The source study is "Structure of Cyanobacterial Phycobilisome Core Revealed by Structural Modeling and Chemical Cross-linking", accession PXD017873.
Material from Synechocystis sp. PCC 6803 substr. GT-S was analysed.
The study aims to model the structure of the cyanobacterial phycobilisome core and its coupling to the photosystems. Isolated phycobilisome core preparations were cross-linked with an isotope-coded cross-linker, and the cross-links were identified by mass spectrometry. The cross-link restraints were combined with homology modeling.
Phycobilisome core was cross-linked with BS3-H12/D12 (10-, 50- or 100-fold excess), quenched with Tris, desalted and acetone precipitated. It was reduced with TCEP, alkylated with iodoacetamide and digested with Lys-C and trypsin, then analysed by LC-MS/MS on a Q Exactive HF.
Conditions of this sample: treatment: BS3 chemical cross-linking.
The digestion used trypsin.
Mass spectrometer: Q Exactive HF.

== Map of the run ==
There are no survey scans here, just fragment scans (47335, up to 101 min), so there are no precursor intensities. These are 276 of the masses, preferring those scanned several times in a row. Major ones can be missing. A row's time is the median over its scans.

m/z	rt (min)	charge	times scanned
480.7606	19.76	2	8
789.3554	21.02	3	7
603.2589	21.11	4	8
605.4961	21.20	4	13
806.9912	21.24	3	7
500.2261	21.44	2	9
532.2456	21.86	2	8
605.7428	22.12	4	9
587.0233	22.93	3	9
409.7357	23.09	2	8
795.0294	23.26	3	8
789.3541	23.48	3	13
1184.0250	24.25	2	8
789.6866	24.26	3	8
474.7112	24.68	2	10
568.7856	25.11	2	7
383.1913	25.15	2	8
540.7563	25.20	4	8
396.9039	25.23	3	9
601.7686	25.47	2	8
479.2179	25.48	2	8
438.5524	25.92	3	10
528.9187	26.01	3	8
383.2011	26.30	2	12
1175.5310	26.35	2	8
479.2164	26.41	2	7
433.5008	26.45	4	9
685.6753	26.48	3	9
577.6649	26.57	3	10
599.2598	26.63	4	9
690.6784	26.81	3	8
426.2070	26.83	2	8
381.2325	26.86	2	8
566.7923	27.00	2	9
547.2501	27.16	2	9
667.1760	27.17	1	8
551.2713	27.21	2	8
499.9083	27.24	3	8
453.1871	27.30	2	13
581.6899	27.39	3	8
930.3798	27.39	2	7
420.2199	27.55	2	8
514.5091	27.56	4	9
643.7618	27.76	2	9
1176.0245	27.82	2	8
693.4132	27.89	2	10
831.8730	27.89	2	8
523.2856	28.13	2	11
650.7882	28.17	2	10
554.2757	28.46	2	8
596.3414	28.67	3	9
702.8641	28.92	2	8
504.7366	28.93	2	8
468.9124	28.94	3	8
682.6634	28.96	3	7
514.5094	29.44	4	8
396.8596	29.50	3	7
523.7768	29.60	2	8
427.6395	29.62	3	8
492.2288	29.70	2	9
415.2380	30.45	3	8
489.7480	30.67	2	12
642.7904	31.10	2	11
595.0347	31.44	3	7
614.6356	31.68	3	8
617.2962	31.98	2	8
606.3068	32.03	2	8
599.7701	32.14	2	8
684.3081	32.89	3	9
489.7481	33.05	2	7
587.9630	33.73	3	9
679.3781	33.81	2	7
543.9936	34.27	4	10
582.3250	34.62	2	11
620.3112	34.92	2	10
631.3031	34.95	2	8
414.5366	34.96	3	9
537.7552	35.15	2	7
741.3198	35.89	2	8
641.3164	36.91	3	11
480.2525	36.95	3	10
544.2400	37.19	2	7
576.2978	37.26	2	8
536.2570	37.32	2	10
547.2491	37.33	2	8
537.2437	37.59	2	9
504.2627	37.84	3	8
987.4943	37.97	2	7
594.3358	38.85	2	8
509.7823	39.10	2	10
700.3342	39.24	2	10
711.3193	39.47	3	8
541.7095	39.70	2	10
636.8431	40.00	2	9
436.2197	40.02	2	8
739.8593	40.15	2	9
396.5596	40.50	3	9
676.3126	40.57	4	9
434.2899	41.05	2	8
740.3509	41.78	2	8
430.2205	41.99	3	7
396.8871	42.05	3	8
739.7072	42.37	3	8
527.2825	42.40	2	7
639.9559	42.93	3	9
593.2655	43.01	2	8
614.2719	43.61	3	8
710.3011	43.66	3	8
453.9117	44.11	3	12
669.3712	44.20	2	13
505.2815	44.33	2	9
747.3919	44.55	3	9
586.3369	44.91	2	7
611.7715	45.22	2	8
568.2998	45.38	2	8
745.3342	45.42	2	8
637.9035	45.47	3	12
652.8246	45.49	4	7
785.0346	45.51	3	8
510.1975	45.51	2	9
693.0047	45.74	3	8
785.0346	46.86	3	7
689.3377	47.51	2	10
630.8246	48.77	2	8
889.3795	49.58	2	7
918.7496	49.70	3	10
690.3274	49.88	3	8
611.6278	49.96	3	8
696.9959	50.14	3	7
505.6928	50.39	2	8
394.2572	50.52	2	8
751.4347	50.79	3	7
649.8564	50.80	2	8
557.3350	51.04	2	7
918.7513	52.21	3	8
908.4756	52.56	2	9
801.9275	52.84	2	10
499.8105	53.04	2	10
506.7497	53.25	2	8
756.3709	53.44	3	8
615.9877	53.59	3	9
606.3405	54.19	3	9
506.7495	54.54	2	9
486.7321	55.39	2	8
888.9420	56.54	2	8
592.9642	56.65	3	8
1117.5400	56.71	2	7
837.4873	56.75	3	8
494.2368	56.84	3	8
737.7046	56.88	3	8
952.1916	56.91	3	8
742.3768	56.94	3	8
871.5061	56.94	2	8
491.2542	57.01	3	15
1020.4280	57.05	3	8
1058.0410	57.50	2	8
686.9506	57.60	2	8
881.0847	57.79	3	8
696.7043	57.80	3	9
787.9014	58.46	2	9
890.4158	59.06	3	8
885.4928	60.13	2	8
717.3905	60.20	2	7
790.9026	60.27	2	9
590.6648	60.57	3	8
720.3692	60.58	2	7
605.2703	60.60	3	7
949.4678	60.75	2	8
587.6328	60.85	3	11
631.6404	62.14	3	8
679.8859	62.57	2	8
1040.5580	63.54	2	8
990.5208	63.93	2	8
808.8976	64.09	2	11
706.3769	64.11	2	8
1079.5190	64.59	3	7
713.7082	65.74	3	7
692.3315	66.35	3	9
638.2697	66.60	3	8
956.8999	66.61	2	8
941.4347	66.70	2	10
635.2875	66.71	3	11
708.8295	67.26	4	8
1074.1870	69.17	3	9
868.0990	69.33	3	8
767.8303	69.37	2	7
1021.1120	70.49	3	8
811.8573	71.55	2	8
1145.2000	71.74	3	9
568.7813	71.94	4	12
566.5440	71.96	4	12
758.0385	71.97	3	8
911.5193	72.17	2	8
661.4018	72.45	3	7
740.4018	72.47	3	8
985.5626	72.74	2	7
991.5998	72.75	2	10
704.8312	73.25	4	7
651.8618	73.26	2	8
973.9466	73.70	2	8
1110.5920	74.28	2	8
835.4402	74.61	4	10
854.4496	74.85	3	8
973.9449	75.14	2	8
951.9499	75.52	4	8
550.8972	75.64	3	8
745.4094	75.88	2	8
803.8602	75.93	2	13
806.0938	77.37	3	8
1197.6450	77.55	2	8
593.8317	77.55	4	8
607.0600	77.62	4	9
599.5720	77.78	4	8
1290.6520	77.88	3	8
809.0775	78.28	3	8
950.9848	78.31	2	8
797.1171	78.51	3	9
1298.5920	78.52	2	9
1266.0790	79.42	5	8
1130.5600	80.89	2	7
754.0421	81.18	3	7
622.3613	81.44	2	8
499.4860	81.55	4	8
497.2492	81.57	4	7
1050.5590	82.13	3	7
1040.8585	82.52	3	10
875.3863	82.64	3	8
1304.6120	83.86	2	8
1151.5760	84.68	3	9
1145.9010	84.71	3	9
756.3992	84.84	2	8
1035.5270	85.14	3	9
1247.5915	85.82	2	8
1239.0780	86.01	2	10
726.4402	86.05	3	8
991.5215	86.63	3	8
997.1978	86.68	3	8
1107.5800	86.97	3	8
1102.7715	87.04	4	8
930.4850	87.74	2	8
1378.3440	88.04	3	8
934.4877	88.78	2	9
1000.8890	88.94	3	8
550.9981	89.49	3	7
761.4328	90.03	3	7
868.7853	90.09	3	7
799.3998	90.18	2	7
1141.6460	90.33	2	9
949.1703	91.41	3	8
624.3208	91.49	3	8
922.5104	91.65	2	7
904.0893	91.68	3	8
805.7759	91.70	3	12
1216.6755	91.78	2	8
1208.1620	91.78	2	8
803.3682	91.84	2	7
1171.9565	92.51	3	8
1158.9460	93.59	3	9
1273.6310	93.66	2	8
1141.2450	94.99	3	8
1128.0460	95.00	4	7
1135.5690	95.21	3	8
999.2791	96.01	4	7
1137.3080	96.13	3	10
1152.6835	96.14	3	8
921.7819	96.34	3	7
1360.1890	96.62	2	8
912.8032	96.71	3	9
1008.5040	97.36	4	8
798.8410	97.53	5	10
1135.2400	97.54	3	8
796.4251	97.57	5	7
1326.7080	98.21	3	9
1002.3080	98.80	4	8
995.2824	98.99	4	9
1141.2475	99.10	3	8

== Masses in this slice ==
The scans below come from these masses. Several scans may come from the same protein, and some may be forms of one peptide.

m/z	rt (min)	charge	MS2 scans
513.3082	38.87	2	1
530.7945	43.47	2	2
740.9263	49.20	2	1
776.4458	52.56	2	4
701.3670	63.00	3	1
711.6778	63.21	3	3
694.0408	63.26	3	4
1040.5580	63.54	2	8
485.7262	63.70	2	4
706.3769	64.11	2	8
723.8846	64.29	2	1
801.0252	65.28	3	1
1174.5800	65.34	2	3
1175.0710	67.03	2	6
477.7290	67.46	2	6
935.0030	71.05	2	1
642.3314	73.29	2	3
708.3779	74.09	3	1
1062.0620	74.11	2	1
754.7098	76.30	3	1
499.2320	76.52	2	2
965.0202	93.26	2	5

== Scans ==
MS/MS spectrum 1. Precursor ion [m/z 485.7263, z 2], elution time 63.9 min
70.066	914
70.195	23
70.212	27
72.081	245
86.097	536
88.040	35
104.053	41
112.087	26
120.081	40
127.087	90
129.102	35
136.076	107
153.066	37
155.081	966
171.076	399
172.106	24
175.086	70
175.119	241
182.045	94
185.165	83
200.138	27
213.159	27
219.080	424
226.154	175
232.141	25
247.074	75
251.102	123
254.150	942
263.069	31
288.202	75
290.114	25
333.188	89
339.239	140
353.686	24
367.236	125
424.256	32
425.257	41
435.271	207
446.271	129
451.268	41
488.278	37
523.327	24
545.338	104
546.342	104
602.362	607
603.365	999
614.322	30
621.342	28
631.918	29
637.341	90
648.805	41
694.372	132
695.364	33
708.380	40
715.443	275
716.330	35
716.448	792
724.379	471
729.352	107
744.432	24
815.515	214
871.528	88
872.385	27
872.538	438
Annotation: L/I immonium 86.097, a1 88.040, M immonium 104.053, R-NH3 immonium 112.087, F immonium 120.081, y1 175.119, a2 219.080, b2 247.074, y2 288.202, y5-H2O²⁺ 353.686, y3 435.271, y4 637.341, y5 724.379
ID: DMSW(+15.99)FLR [almost certain]

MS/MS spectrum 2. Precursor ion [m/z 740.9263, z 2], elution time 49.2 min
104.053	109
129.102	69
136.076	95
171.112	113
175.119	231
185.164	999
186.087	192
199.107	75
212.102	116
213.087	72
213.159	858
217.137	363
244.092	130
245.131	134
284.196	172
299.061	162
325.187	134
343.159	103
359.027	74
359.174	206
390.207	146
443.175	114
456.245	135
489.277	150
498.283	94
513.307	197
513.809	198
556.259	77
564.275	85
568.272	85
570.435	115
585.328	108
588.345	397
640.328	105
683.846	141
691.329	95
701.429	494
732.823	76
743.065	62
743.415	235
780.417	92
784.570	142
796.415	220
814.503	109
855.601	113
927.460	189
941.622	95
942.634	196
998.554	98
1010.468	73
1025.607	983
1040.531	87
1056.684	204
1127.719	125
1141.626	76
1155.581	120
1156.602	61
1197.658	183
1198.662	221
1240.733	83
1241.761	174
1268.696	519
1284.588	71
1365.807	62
Annotation: internal VA 171.112, y1 175.119, a2 185.164, internal PN 212.102, internal DP 213.087, b2 213.159, internal AGD 244.092, b3 284.196, internal PNI 325.187, internal VAGD 343.159, y3 390.207, b5 456.245, y4 489.277, y9²⁺ 513.307, y9²⁺ isotope 513.809, y5 588.345, y6 701.429, b8 780.417, y9 1025.607, y11 1197.658, y11 isotope 1198.662, y12 1268.696
ID: IVAGDPNIIVVNTR [almost certain]

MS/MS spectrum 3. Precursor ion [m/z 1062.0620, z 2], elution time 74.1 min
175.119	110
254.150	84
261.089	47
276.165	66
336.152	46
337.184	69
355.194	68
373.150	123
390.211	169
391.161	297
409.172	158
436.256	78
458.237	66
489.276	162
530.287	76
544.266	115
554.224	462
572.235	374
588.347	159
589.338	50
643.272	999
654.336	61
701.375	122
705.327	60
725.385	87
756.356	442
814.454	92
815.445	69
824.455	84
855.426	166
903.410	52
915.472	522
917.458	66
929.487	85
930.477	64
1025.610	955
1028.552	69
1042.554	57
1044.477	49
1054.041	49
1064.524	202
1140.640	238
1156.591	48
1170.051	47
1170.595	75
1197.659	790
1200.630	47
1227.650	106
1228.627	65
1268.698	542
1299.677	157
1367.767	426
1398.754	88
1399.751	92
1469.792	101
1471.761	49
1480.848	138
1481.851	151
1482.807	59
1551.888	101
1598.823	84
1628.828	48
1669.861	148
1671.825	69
Compared with scan 2, the neutral mass is about 642.27 Da heavier. The peaks in common include scan 2's y1, y3, y4, y5, y9, y11 and y12. Shifted by that mass: scan 2's b2 to 855.426 (b7 here).
Annotation: y1 175.119, y2 276.165, y3 390.211, b3-H2O 391.161, b3 409.172, y4 489.276, b4-H2O 554.224, b4 572.235, y5 588.347, b5 643.272, b6 756.356, b7 855.426, y9 1025.610, y10 1140.640, y11 1197.659, y12 1268.698, y13 1367.767, y14 1480.848, y14 isotope 1481.851, y15 1551.888
ID: (+43.01)-YTTYAIVAGDPNIIVVNTR [highly likely]

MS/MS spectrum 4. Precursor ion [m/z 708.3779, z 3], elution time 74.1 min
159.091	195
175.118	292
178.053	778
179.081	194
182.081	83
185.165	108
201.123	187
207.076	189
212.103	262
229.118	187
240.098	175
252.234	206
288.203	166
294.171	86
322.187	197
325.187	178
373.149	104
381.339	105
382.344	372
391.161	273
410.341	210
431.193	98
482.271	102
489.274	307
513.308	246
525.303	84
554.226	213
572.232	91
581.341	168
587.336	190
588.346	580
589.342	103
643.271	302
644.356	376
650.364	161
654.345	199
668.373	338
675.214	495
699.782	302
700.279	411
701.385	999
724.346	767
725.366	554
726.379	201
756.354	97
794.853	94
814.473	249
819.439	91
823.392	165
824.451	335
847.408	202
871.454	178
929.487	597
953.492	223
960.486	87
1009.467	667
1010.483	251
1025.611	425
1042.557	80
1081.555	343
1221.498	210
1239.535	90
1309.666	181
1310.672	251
Annotation: y1 175.118, internal GGP 212.103, y2 288.203, y5²⁺ 294.171, internal IGGP 325.187, b6 525.303, y5 587.336, y6 644.356, b7 654.345, y7 701.385, y14-H2O²⁺ 726.379, b9 824.451, y9 929.487, b10 953.492, b11 1081.555, b13 1309.666, b13 isotope 1310.672
ID: PGVTVAEAVEQIDIGGPAMIR [highly likely]

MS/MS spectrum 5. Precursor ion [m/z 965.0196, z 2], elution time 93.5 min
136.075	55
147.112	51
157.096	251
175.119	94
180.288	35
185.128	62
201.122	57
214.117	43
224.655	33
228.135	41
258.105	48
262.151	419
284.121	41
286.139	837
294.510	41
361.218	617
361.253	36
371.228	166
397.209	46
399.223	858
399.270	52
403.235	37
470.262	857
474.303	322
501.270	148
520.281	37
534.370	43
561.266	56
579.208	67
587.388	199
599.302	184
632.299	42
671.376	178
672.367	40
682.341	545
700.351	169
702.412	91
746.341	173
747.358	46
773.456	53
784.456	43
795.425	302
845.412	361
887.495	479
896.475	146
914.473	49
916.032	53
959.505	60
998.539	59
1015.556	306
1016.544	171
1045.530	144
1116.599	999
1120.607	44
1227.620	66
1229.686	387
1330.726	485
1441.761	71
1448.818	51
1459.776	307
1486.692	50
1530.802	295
Annotation: b1 157.096, y1 175.119, internal IA 185.128, y2 262.151, b2 286.139, y3 361.218, a3 371.228, b3 399.223, b4 470.262, y4 474.303, y5 587.388, b5 599.302, b6-H2O 682.341, b6 700.351, y6 702.412, y7 773.456, b7-H2O 795.425, y8 887.495, b8-H2O 896.475, b8 914.473, y9 1015.556, y10 1116.599, b11 1227.620, y11 1229.686, y12 1330.726, y13-H2O 1441.761, y13 1459.776, y14 1530.802
ID: (+43.01)-LEIAETLTQNADLIVSR [highly likely]

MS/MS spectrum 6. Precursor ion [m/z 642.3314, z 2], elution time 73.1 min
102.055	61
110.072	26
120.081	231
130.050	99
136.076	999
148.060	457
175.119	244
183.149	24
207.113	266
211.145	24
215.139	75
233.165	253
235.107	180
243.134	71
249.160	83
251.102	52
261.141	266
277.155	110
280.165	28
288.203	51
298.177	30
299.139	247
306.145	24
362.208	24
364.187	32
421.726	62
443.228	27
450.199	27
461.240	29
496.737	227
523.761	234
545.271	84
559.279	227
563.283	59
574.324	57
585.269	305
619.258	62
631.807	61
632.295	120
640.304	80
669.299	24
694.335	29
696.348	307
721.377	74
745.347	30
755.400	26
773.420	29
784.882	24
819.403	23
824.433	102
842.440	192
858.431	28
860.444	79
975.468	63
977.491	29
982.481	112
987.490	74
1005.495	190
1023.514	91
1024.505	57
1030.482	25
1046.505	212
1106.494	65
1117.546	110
Annotation: E immonium 102.055, F immonium 120.081, y1-H2O 130.050, Y immonium 136.076, y1 148.060, internal PL-CO 183.149, internal PL 211.145, a2 233.165, y2-H2O 243.134, internal YL-CO 249.160, internal SY 251.102, internal YL 277.155, internal SPL-H2O 280.165, internal SPL 298.177, internal FTG 306.145, b3 362.208, internal LSY 364.187, internal PLSY 461.240, b6-H2O 545.271, b6 563.283, internal PLSYL 574.324, y6 721.377, b8 773.420, b9-H2O 842.440, b9 860.444, b10-H2O 1005.495, b10 1023.514
ID: IFTGGSPLSYLE [highly likely]; or ITFGGSPLSYLE [less likely]
These differ by one swap of neighbours.

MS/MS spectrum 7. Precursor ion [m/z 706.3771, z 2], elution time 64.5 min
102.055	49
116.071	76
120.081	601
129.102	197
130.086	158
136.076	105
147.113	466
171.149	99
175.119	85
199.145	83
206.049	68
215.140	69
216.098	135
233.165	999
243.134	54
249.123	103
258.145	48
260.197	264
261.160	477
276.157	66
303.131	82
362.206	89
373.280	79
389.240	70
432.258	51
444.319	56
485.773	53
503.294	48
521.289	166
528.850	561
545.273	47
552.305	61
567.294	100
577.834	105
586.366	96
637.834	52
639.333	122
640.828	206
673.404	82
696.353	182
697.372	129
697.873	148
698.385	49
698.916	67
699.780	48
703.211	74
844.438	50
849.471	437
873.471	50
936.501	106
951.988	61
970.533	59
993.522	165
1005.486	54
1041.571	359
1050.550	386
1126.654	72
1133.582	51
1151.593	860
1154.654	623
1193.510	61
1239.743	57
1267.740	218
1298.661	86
Compared with scan 6, this peptide measures about 128.09 Da heavier. The peaks in common include scan 6's b3. Shifted by that mass: scan 6's y1 to 276.157 (y2 here), y6 to 849.471 (y7 here).
Annotation: E immonium 102.055, F immonium 120.081, y1-H2O 129.102, y1-NH3 130.086, Y immonium 136.076, y1 147.113, internal LE-CO 215.140, internal TGG 216.098, a2 233.165, internal LE 243.134, internal FT 249.123, y2-H2O 258.145, b2 261.160, y2 276.157, internal TGGS 303.131, b3 362.206, y3 389.240, b6-H2O 545.273, y4 552.305, y11-H2O²⁺ 567.294, y5 639.333, y12-H2O²⁺ 640.828, precursor-H2O²⁺ 697.372, precursor-NH3²⁺ 697.873, y7 849.471, y8 936.501, y9 993.522, y10 1050.550, y11-H2O 1133.582, y11 1151.593, y12 1298.661
ID: IFTGGSPLSYLEK [almost certain]

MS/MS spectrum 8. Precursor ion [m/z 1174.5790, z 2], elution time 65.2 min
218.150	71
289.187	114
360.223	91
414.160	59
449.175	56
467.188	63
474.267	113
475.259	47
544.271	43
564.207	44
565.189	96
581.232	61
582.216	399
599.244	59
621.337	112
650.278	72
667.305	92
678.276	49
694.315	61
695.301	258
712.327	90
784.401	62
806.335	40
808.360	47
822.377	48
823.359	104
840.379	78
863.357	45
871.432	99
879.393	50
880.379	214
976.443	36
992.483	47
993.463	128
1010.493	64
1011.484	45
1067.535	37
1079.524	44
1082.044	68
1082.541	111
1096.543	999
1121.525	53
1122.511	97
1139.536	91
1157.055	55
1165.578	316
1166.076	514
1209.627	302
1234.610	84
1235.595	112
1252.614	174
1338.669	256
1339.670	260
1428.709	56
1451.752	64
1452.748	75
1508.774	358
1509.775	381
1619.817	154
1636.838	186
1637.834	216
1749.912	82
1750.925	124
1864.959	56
Annotation: y2 218.150, y3 289.187, y4 360.223, internal PSND 414.160, b5-NH3 467.188, y5 474.267, b6-H2O 581.232, b6-NH3 582.216, b6 599.244, y6 621.337, b7-H2O 694.315, b7-NH3 695.301, b7 712.327, y7 784.401, b8-H2O 822.377, b8-NH3 823.359, b8 840.379, y8 871.432, b9-H2O 879.393, b9-NH3 880.379, b10-H2O 992.483, b10-NH3 993.463, b10 1010.493, y10-NH3 1079.524, y20²⁺ 1082.044, y20²⁺ isotope 1082.541, y10 1096.543, b11-H2O 1121.525, b11-NH3 1122.511, b11 1139.536, precursor-H2O²⁺ 1165.578, precursor-NH3²⁺ 1166.076, y11 1209.627, b12-H2O 1234.610, b12-NH3 1235.595, b12 1252.614, y12 1338.669, y12 isotope 1339.670, y13 1451.752, y13 isotope 1452.748, y14 1508.774, y14 isotope 1509.775, y15-NH3 1619.817, y15 1636.838, y15 isotope 1637.834, y16 1749.912, y16 isotope 1750.925, y17 1864.959
ID: QGPSNDIQGLELPQSYFNAAAK [almost certain]

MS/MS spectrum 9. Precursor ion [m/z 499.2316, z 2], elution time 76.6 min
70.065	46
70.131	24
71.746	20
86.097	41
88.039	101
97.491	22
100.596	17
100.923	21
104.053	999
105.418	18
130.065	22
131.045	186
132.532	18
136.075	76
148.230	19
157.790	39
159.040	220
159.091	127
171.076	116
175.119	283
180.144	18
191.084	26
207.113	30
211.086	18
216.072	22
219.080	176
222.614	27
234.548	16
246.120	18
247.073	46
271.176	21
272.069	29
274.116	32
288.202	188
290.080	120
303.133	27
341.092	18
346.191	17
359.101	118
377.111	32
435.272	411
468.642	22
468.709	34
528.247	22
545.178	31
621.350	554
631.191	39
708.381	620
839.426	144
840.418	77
Relative to scan 1, the neutral mass is about 27.01 Da heavier. The peaks in common include scan 1's y1, y2 and y3.
Annotation: L/I immonium 86.097, D immonium 88.039, M immonium 104.053, a1 131.045, b1 159.040, W immonium 159.091, y1 175.119, internal MS-CO 191.084, internal MS 219.080, y2-NH3 271.176, b2-H2O 272.069, internal SW 274.116, y2 288.202, b2 290.080, b3-H2O 359.101, b3 377.111, y3 435.272, b4-H2O 545.178, y4 621.350, y5 708.381, y6 839.426
ID: (+43.01)-DMSWFLR [highly likely]

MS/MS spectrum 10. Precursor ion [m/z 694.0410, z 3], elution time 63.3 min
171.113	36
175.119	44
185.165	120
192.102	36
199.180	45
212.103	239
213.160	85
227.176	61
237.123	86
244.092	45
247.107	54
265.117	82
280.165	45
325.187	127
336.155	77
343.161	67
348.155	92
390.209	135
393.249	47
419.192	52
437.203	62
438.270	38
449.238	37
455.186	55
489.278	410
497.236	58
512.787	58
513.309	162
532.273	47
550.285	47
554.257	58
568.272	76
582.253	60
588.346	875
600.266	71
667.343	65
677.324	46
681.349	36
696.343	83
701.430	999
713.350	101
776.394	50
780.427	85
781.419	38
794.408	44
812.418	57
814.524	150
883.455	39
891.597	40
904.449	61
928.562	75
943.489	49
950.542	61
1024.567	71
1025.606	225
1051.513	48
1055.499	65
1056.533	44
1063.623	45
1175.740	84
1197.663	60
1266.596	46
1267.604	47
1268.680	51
Compared with scan 3, the neutral mass is about 43.01 Da lighter. Shared peaks include scan 3's y1, y3, y4, y5, y9 and y11. Shifted by that mass: that scan's b5 to 600.266, b6 to 713.350, b7 to 812.418.
Annotation: internal VA 171.113, y1 175.119, internal IV-CO 185.165, internal II-CO 199.180, internal PN 212.103, internal IV 213.160, internal II 227.176, a2 237.123, internal AGD 244.092, b2-H2O 247.107, b2 265.117, internal PNI 325.187, internal TYA 336.155, internal VAGD 343.161, b3-H2O 348.155, y3 390.209, internal TTYA 437.203, internal PNII 438.270, internal TYAI 449.238, y4 489.278, y9²⁺ 513.309, b5-H2O 582.253, y5 588.346, b5 600.266, y6 701.430, b6 713.350, b7-H2O 794.408, b7 812.418, b8 883.455, y8 928.562, y9 1025.606, b10 1055.499, y11 1197.663, b12 1266.596, b12 isotope 1267.604
ID: YTTYAIVAGDPNIIVVNTR [highly likely]

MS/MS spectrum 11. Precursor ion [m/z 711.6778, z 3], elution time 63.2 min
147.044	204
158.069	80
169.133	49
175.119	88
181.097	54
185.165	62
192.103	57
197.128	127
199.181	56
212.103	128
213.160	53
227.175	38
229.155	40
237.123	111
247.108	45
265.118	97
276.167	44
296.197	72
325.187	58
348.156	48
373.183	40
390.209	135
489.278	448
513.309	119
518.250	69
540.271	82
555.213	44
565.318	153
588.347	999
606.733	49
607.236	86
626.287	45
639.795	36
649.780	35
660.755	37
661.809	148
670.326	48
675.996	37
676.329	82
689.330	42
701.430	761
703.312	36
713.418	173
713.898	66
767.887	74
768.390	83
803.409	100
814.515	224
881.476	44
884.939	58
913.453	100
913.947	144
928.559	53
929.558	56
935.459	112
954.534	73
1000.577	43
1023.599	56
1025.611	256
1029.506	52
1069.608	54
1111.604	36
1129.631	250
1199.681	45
Compared with scan 10, the neutral mass is about 52.91 Da heavier. Recurring here: scan 10's y1, y3, y4, y5, y6, y8, y9 and y9²⁺.
Annotation: y1 175.119, internal IV-CO 185.165, internal II-CO 199.181, internal PN 212.103, internal IV 213.160, internal II 227.175, a2 237.123, b2-H2O 247.108, b2 265.118, y2 276.167, internal PNI 325.187, b3-H2O 348.156, y3-NH3 373.183, y3 390.209, y4 489.278, y9²⁺ 513.309, y5 588.347, y6 701.430, y7 814.515, y8 928.559, y8 isotope 929.558, y9 1025.611
ID: YTTYAIVAGDPNIIVVNTR and an iron(III) ion in place of three protons (+52.911 Da), position not fixed by the fragments [highly likely]

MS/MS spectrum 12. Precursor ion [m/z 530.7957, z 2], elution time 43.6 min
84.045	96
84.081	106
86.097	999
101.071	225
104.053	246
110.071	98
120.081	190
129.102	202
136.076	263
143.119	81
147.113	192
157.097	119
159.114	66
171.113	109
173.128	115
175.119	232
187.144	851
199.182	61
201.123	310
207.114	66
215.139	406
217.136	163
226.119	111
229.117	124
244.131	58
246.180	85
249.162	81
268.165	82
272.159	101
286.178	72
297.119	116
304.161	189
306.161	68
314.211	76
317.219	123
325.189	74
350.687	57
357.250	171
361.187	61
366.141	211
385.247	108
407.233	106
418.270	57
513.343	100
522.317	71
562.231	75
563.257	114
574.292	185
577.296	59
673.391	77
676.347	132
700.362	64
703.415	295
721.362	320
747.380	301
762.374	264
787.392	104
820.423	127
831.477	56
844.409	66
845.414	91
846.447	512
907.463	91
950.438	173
Annotation: E-H2O immonium 84.045, L/I immonium 86.097, Q immonium 101.071, M immonium 104.053, y1 175.119, a2 187.144, b2 215.139, y2 306.161, b3 314.211, a4 357.250, b4 385.247, y4 563.257, y5 676.347, y6 747.380, y7 846.447
ID: TIVAIQEMR [almost certain]

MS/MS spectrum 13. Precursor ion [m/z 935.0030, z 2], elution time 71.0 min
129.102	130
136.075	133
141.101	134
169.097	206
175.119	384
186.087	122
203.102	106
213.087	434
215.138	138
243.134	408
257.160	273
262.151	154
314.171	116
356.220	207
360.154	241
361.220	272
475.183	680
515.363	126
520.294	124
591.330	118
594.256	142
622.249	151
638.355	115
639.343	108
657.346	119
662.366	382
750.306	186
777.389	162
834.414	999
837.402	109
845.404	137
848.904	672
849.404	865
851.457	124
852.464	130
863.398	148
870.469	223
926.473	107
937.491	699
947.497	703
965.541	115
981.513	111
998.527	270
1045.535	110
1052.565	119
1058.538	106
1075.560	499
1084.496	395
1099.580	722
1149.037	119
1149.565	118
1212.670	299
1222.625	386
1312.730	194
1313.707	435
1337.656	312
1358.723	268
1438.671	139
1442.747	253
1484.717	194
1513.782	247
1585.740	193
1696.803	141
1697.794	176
Compared with scan 5, this peptide measures about 60.03 Da lighter. Recurring here: scan 5's y1, y2 and y3.
Annotation: y1 175.119, a2 215.138, b2 243.134, y2 262.151, internal EIA 314.171, b3 356.220, y3 361.220, b6 657.346, y8-H2O 852.464, y8 870.469, y9 998.527, y10 1099.580, y12 1313.707, y13 1442.747, y14 1513.782
ID: LEIAETLTQN(-17.03)ADLIVSR [more likely than not]

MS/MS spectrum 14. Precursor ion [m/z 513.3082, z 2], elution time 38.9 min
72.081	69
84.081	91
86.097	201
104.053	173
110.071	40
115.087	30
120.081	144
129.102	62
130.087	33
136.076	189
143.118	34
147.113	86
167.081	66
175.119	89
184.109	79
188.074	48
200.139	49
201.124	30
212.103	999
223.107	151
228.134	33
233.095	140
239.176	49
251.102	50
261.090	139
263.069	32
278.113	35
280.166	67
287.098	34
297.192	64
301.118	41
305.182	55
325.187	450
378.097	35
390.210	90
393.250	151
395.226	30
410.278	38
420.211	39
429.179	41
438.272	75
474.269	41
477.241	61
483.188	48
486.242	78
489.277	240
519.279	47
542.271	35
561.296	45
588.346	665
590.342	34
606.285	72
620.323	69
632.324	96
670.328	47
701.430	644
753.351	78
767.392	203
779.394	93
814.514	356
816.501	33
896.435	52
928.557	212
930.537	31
Compared with scan 2, this peptide measures about 455.24 Da lighter. Shared peaks include that scan's y1, y3, y4, y5 and y6. Moved by the same mass: scan 2's b8 to 325.187 (b3 here).
Annotation: V immonium 72.081, L/I immonium 86.097, y1 175.119, a2 184.109, internal NI-CO 200.139, b2 212.103, internal NI 228.134, a3 297.192, b3 325.187, y3 390.210, a4 410.278, b4 438.272, y4 489.277, y5 588.346, y6 701.430, y7 814.514, y8 928.557
ID: PNIIVVNTR [almost certain]

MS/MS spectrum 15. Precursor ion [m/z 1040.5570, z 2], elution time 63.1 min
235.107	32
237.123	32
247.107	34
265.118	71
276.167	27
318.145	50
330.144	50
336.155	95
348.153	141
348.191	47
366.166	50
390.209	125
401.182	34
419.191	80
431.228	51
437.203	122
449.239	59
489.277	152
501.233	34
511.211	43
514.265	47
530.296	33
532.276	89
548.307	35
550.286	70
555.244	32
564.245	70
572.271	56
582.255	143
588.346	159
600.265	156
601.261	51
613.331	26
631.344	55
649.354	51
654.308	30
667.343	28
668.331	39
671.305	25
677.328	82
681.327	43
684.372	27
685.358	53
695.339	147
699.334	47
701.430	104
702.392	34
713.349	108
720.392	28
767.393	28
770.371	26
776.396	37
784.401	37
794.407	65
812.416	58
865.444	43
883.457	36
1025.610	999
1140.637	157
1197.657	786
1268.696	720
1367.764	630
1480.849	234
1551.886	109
The same neutral mass as scan 10, in a different charge state and at about the same time. The peaks in common include that scan's b7, b8, y3, y4, y5, y6, y9 and y11.
Annotation: internal YA 235.107, a2 237.123, b2-H2O 247.107, b2 265.118, y2 276.167, internal TYA-H2O 318.145, internal TYA 336.155, b3-H2O 348.153, internal YAI 348.191, b3 366.166, y3 390.209, internal TTYA 437.203, internal TYAI 449.239, y4 489.277, a5 572.271, b5-H2O 582.255, y5 588.346, b5 600.265, a6 685.358, b6-H2O 695.339, y6 701.430, b6 713.349, b7-H2O 794.407, b7 812.416, b8-H2O 865.444, b8 883.457, y9 1025.610, y10 1140.637, y11 1197.657, y12 1268.696, y13 1367.764, y14 1480.849, y15 1551.886
ID: YTTYAIVAGDPNIIVVNTR [almost certain]

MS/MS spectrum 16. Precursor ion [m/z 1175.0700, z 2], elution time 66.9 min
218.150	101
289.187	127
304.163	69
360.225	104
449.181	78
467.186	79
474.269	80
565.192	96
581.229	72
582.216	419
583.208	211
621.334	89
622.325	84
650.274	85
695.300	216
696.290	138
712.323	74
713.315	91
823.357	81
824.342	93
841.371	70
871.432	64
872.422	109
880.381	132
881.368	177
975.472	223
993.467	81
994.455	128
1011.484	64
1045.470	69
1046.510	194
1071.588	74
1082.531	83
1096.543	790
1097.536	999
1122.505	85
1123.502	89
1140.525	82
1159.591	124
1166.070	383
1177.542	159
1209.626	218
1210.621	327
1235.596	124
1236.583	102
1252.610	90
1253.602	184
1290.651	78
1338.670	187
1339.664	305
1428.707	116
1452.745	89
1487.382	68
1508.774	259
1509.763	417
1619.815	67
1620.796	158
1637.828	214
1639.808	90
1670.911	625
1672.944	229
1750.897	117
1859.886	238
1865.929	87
Against scan 8, the neutral mass is about 0.98 Da heavier. The peaks in common include that scan's y4, y5, y6, y8, y10, y11, y12 and y14. Moved by the same mass: scan 8's b8 to 841.371, b10 to 1011.484, b11 to 1140.525, b12 to 1253.602, y15 to 1637.828.
Annotation: y2 218.150, y3 289.187, y4 360.225, b5-NH3 467.186, y5 474.269, b6-H2O 581.229, b6-NH3 582.216, y6 621.334, b7-NH3 695.300, b7 712.323, b8-H2O 823.357, b8-NH3 824.342, b8 841.371, y8 871.432, b9-H2O 880.381, b9-NH3 881.368, b10-H2O 993.467, b10-NH3 994.455, b10 1011.484, y20²⁺ 1082.531, y10 1096.543, b11-H2O 1122.505, b11-H2O isotope 1123.502, b11 1140.525, precursor-H2O²⁺ 1166.070, y11 1209.626, b12-H2O 1235.596, b12-NH3 1236.583, b12 1253.602, y12 1338.670, y12 isotope 1339.664, y14 1508.774, y15-H2O 1619.815, y15-NH3 1620.796, y15 1637.828, y16 1750.897, y17 1865.929
ID: QGPSNDIQ(+0.98)GLELPQSYFNAAAK [almost certain]

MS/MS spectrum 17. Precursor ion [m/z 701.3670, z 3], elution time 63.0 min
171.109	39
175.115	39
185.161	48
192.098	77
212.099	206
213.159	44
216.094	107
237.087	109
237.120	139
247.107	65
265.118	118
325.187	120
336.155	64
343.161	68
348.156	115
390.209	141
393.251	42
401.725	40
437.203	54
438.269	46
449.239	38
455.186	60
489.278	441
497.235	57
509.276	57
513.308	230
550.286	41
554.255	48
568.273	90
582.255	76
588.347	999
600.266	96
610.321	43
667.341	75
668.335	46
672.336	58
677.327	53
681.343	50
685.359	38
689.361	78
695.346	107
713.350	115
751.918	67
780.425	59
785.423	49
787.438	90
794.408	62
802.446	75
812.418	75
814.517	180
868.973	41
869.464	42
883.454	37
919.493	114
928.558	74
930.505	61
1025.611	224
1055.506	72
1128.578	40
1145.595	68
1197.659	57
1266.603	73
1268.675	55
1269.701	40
Relative to scan 10, this peptide measures about 21.98 Da heavier. Recurring here: scan 10's b7, b8, y3, y4, y5, y8, y9 and y9²⁺.
Annotation: internal IV 213.159, b2-H2O 247.107, b2 265.118, internal PNI 325.187, internal TYA 336.155, b3-H2O 348.156, y3 390.209, internal TTYA 437.203, internal PNII 438.269, internal TYAI 449.239, y4 489.278, y9²⁺ 513.308, b5-H2O 582.255, y5 588.347, b5 600.266, y11²⁺ 610.321, a6 685.359, b6-H2O 695.346, b6 713.350, y14²⁺ 751.918, y15²⁺ 787.438, b7-H2O 794.408, b7 812.418, y7 814.517, y16²⁺ 868.973, b8 883.454, y17²⁺ 919.493, y8 928.558, y9 1025.611, y10-NH3 1145.595
ID: YTTYAIVAGDPNIIVVNTR and a sodium ion in place of a proton (+21.982 Da), position not fixed by the fragments [highly likely]

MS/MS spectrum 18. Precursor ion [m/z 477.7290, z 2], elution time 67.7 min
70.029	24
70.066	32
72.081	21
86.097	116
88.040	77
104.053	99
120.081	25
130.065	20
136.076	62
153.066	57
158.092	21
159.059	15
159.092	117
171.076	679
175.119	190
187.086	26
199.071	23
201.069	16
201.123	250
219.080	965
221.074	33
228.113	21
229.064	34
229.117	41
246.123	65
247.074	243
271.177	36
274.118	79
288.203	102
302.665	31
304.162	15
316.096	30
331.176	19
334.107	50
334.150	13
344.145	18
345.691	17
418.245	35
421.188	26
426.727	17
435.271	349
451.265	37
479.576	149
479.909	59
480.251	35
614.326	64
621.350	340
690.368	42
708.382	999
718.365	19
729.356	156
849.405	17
Compared with scan 1, the neutral mass is about 15.99 Da lighter. Shared peaks include scan 1's b2, y1, y2 and y3. Moved by the same mass: that scan's y4 to 621.350, y5 to 708.382.
Annotation: L/I immonium 86.097, a1 88.040, M immonium 104.053, F immonium 120.081, y1-NH3 158.092, W immonium 159.092, y1 175.119, a2 219.080, b2-H2O 229.064, internal SW-CO 246.123, b2 247.074, y2-NH3 271.177, internal SW 274.118, y2 288.203, y4-NH3²⁺ 302.665, b3-H2O 316.096, b3 334.107, y5-H2O²⁺ 345.691, y3-NH3 418.245, internal SWF 421.188, y3 435.271, y4 621.350, y5-H2O 690.368, y5 708.382
ID: DMSWFLR [almost certain]

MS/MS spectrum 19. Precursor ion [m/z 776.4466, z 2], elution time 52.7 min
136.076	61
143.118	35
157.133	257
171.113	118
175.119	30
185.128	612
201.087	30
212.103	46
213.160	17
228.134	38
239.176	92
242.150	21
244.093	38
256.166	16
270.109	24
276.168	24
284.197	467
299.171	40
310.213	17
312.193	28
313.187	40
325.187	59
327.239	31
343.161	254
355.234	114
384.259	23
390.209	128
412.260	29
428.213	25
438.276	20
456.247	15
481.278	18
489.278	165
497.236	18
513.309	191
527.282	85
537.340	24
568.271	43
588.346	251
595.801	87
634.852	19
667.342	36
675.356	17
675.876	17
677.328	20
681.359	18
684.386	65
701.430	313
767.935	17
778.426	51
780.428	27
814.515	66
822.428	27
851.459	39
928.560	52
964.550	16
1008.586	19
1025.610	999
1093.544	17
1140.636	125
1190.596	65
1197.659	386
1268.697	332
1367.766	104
Compared with scan 2, this peptide measures about 71.04 Da heavier. The peaks in common include scan 2's y3, y4, y5, y6, y9, y9²⁺, y11 and y12. Moved by the same mass: that scan's b2 to 284.197 (b3 here), b3 to 355.234 (b4 here), b5 to 527.282 (b6 here), b8 to 851.459 (b9 here).
Annotation: internal VA-CO 143.118, a2 157.133, internal VA 171.113, y1 175.119, b2 185.128, internal PN 212.103, internal IV 213.160, internal NI 228.134, internal AGD 244.093, internal GDP 270.109, y2 276.168, b3 284.197, internal VVN 313.187, internal PNI 325.187, a4 327.239, internal VAGD 343.161, b4 355.234, a5 384.259, y3 390.209, b5 412.260, y4 489.278, y9²⁺ 513.309, b6 527.282, internal PNIIV 537.340, y5 588.346, y12²⁺ 634.852, y13-NH3²⁺ 675.876, y13²⁺ 684.386, y6 701.430, precursor-NH3²⁺ 767.935, y7 814.515, b9 851.459, y8 928.560, b10 964.550, y9-NH3 1008.586, y9 1025.610, y10 1140.636, y11 1197.659, y12 1268.697, y13 1367.766
ID: AIVAGDPNIIVVNTR [almost certain]

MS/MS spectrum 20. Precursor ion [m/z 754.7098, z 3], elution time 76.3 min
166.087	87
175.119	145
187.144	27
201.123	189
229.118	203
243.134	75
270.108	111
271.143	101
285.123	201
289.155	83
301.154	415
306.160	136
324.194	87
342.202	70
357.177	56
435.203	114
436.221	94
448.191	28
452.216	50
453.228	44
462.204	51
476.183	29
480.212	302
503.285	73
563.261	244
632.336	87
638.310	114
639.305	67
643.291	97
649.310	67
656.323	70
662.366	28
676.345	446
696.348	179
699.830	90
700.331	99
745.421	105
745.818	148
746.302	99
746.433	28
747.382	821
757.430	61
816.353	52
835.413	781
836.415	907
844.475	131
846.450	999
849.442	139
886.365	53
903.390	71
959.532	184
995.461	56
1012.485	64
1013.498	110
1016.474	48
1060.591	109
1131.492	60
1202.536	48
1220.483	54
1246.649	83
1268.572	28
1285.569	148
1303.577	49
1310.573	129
Compared with scan 12, this peptide measures about 1201.53 Da heavier. The peaks in common include that scan's y1, y2, y4, y5, y6 and y7.
Annotation: y1 175.119, a2 201.123, b2 229.118, internal IE 243.134, y2 306.160, b3-H2O 324.194, b3 342.202, internal IEN 357.177, y3 435.203, b4-H2O 453.228, internal C(+57.02)SID 476.183, y4 563.261, b6-H2O 638.310, b6-NH3 639.305, b6 656.323, y5 676.345, y6 747.382, b7 816.353, y7 846.450, b8-NH3 886.365, b8 903.390, y8 959.532, b9 1016.474, y9 1060.591, b10 1131.492, b11 1202.536, y11 1246.649, b12-H2O 1285.569, b12 1303.577
ID: EVIENAC(+57.02)SIDATIVAIQEMR [almost certain]

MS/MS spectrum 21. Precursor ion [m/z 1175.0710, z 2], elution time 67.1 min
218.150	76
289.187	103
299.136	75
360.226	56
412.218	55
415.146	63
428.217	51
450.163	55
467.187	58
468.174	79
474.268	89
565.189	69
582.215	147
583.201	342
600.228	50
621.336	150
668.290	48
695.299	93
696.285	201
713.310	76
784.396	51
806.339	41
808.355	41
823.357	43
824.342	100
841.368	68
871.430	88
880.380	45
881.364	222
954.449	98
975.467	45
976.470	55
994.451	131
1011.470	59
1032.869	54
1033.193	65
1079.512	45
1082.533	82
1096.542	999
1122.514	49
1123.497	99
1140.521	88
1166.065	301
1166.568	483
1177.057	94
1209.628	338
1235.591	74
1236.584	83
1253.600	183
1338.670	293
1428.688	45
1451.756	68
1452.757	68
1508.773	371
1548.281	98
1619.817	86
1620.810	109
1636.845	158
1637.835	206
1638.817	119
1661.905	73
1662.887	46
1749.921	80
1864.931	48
Same precursor as scan 16 and at about the same time. A modification may sit on another residue here, which would move the fragments between the two sites. The peaks in common include scan 16's y5, y6, y8, y10, y11, y12, y14 and y20²⁺.
Annotation: y2 218.150, y3 289.187, y4 360.226, internal PSN(+0.98)D 415.146, internal QGLE 428.217, b5-H2O 467.187, b5-NH3 468.174, y5 474.268, b6-H2O 582.215, b6-NH3 583.201, b6 600.228, y6 621.336, b7-H2O 695.299, b7-NH3 696.285, b7 713.310, y7 784.396, b8-H2O 823.357, b8-NH3 824.342, b8 841.368, y8 871.430, b9-H2O 880.380, b9-NH3 881.364, b10-NH3 994.451, b10 1011.470, y10-NH3 1079.512, y20²⁺ 1082.533, y10 1096.542, b11-H2O 1122.514, b11-NH3 1123.497, b11 1140.521, precursor-H2O²⁺ 1166.065, precursor-NH3²⁺ 1166.568, y11 1209.628, b12-H2O 1235.591, b12-NH3 1236.584, b12 1253.600, y12 1338.670, y13 1451.756, y13 isotope 1452.757, y14 1508.773, y15-NH3 1619.817, y15-NH3 isotope 1620.810, y15 1636.845, y15 isotope 1637.835, y16 1749.921, y17 1864.931
ID: QGPSN(+0.98)DIQGLELPQSYFNAAAK [highly likely]

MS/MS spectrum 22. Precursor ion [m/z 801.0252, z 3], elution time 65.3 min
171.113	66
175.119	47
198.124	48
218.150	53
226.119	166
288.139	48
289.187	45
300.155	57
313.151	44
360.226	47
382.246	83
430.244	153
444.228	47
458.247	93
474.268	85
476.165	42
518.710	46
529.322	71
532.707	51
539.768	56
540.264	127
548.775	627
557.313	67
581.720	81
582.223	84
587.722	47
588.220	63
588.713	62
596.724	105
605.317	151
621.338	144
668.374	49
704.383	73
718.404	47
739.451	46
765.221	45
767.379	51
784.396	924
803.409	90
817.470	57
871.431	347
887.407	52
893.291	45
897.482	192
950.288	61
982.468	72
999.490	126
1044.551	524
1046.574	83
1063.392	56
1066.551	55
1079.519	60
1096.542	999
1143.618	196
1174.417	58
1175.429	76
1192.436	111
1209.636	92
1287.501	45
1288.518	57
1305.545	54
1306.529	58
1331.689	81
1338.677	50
Against scan 8, this peptide measures about 52.91 Da heavier. Shared peaks include that scan's y4, y5, y6, y7, y8, y10, y11 and y12. Moved by the same mass: that scan's b8 to 893.291, b10 to 1063.392, b11 to 1192.436, b12 to 1305.545.
Annotation: internal GL 171.113, internal PQ-CO 198.124, y2 218.150, internal PQ 226.119, y3 289.187, internal GLE 300.155, internal PQS 313.151, y4 360.226, y5 474.268, y10-H2O²⁺ 539.768, y10-NH3²⁺ 540.264, y10²⁺ 548.775, y11²⁺ 605.317, y6 621.338, y7-NH3 767.379, y7 784.396, y8 871.431, b8 893.291, y9-NH3 982.468, y9 999.490, b10 1063.392, y10-NH3 1079.519, y10 1096.542, b11-H2O 1174.417, b11-NH3 1175.429, b11 1192.436, y11 1209.636, b12-H2O 1287.501, b12-NH3 1288.518, b12 1305.545, y12 1338.677
ID: QGPSNDIQGLELPQSYFNAAAK, carrying an iron(III) ion in place of three protons (+52.911 Da) at an undetermined site [highly likely]

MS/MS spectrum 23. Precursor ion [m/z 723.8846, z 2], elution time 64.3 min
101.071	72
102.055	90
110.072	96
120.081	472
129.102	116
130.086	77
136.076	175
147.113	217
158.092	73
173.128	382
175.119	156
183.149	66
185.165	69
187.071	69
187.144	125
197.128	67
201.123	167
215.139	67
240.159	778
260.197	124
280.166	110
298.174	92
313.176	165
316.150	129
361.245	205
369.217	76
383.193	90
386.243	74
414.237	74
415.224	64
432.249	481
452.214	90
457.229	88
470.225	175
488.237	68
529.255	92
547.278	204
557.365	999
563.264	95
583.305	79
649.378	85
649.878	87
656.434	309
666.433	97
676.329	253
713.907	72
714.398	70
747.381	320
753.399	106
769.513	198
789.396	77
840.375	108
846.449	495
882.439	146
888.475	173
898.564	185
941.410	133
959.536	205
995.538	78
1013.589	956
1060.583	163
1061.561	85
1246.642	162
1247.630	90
Against scan 12, the neutral mass is about 386.18 Da heavier. Shared peaks include that scan's y1, y4, y6 and y7.
Annotation: Q immonium 101.071, E immonium 102.055, y1-NH3 158.092, a2 173.128, y1 175.119, b2 201.123, b3 316.150, b5-H2O 470.225, b5 488.237, y4 563.264, b6-H2O 583.305, y6 747.381, y7 846.449, y8 959.536, b10-NH3 995.538, y9 1060.583, y11 1246.642
ID: SIDATIVAIQEMR [almost certain]

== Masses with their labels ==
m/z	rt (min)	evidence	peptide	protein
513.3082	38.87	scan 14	PNIIVVNTR	apcE
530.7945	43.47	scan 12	TIVAIQEMR	apcE
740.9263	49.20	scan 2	IVAGDPNIIVVNTR	apcE
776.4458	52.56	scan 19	AIVAGDPNIIVVNTR	apcE
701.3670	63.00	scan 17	YTTYAIVAGDPNIIVVNTR with a sodium ion in place of a proton (+21.982 Da) (unlocalised)	apcE
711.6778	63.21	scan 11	YTTYAIVAGDPNIIVVNTR, carrying an iron(III) ion in place of three protons (+52.911 Da) at an undetermined site	apcE
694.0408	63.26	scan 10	YTTYAIVAGDPNIIVVNTR	apcE
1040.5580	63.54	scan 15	YTTYAIVAGDPNIIVVNTR	apcE
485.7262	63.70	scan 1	DMSW(+15.99)FLR	apcE
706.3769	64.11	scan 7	IFTGGSPLSYLEK	apcE
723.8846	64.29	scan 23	SIDATIVAIQEMR	apcE
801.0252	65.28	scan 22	QGPSNDIQGLELPQSYFNAAAK with an iron(III) ion in place of three protons (+52.911 Da) (unlocalised)	apcE
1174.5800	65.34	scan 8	QGPSNDIQGLELPQSYFNAAAK	apcE
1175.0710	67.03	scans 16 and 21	QGPSNDIQ(+0.98)GLELPQSYFNAAAK	apcE
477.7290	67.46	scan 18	DMSWFLR	apcE
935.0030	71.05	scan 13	LEIAETLTQN(-17.03)ADLIVSR (uncertain)	apcE, if the peptide is right
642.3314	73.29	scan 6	IFTGGSPLSYLE	apcE
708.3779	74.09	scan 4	PGVTVAEAVEQIDIGGPAMIR	-
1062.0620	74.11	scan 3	(+43.01)-YTTYAIVAGDPNIIVVNTR	apcE
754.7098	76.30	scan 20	EVIENAC(+57.02)SIDATIVAIQEMR	apcE
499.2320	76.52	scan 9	(+43.01)-DMSWFLR	apcE
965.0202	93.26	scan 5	(+43.01)-LEIAETLTQNADLIVSR	apcE

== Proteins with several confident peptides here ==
- Scans 1, 2, 3, 5, 6, 7, 8, 9, 10, 11, 12, 14, 15, 16, 17, 18, 19, 20, 21, 22 and 23: 12 peptides of Phycobiliprotein ApcE (apcE, Q55544). These scans cover residues 54-70, 75-87, 155-180, 184-203 and 242-263 of its 896 residues. Scan 13 may belong here too.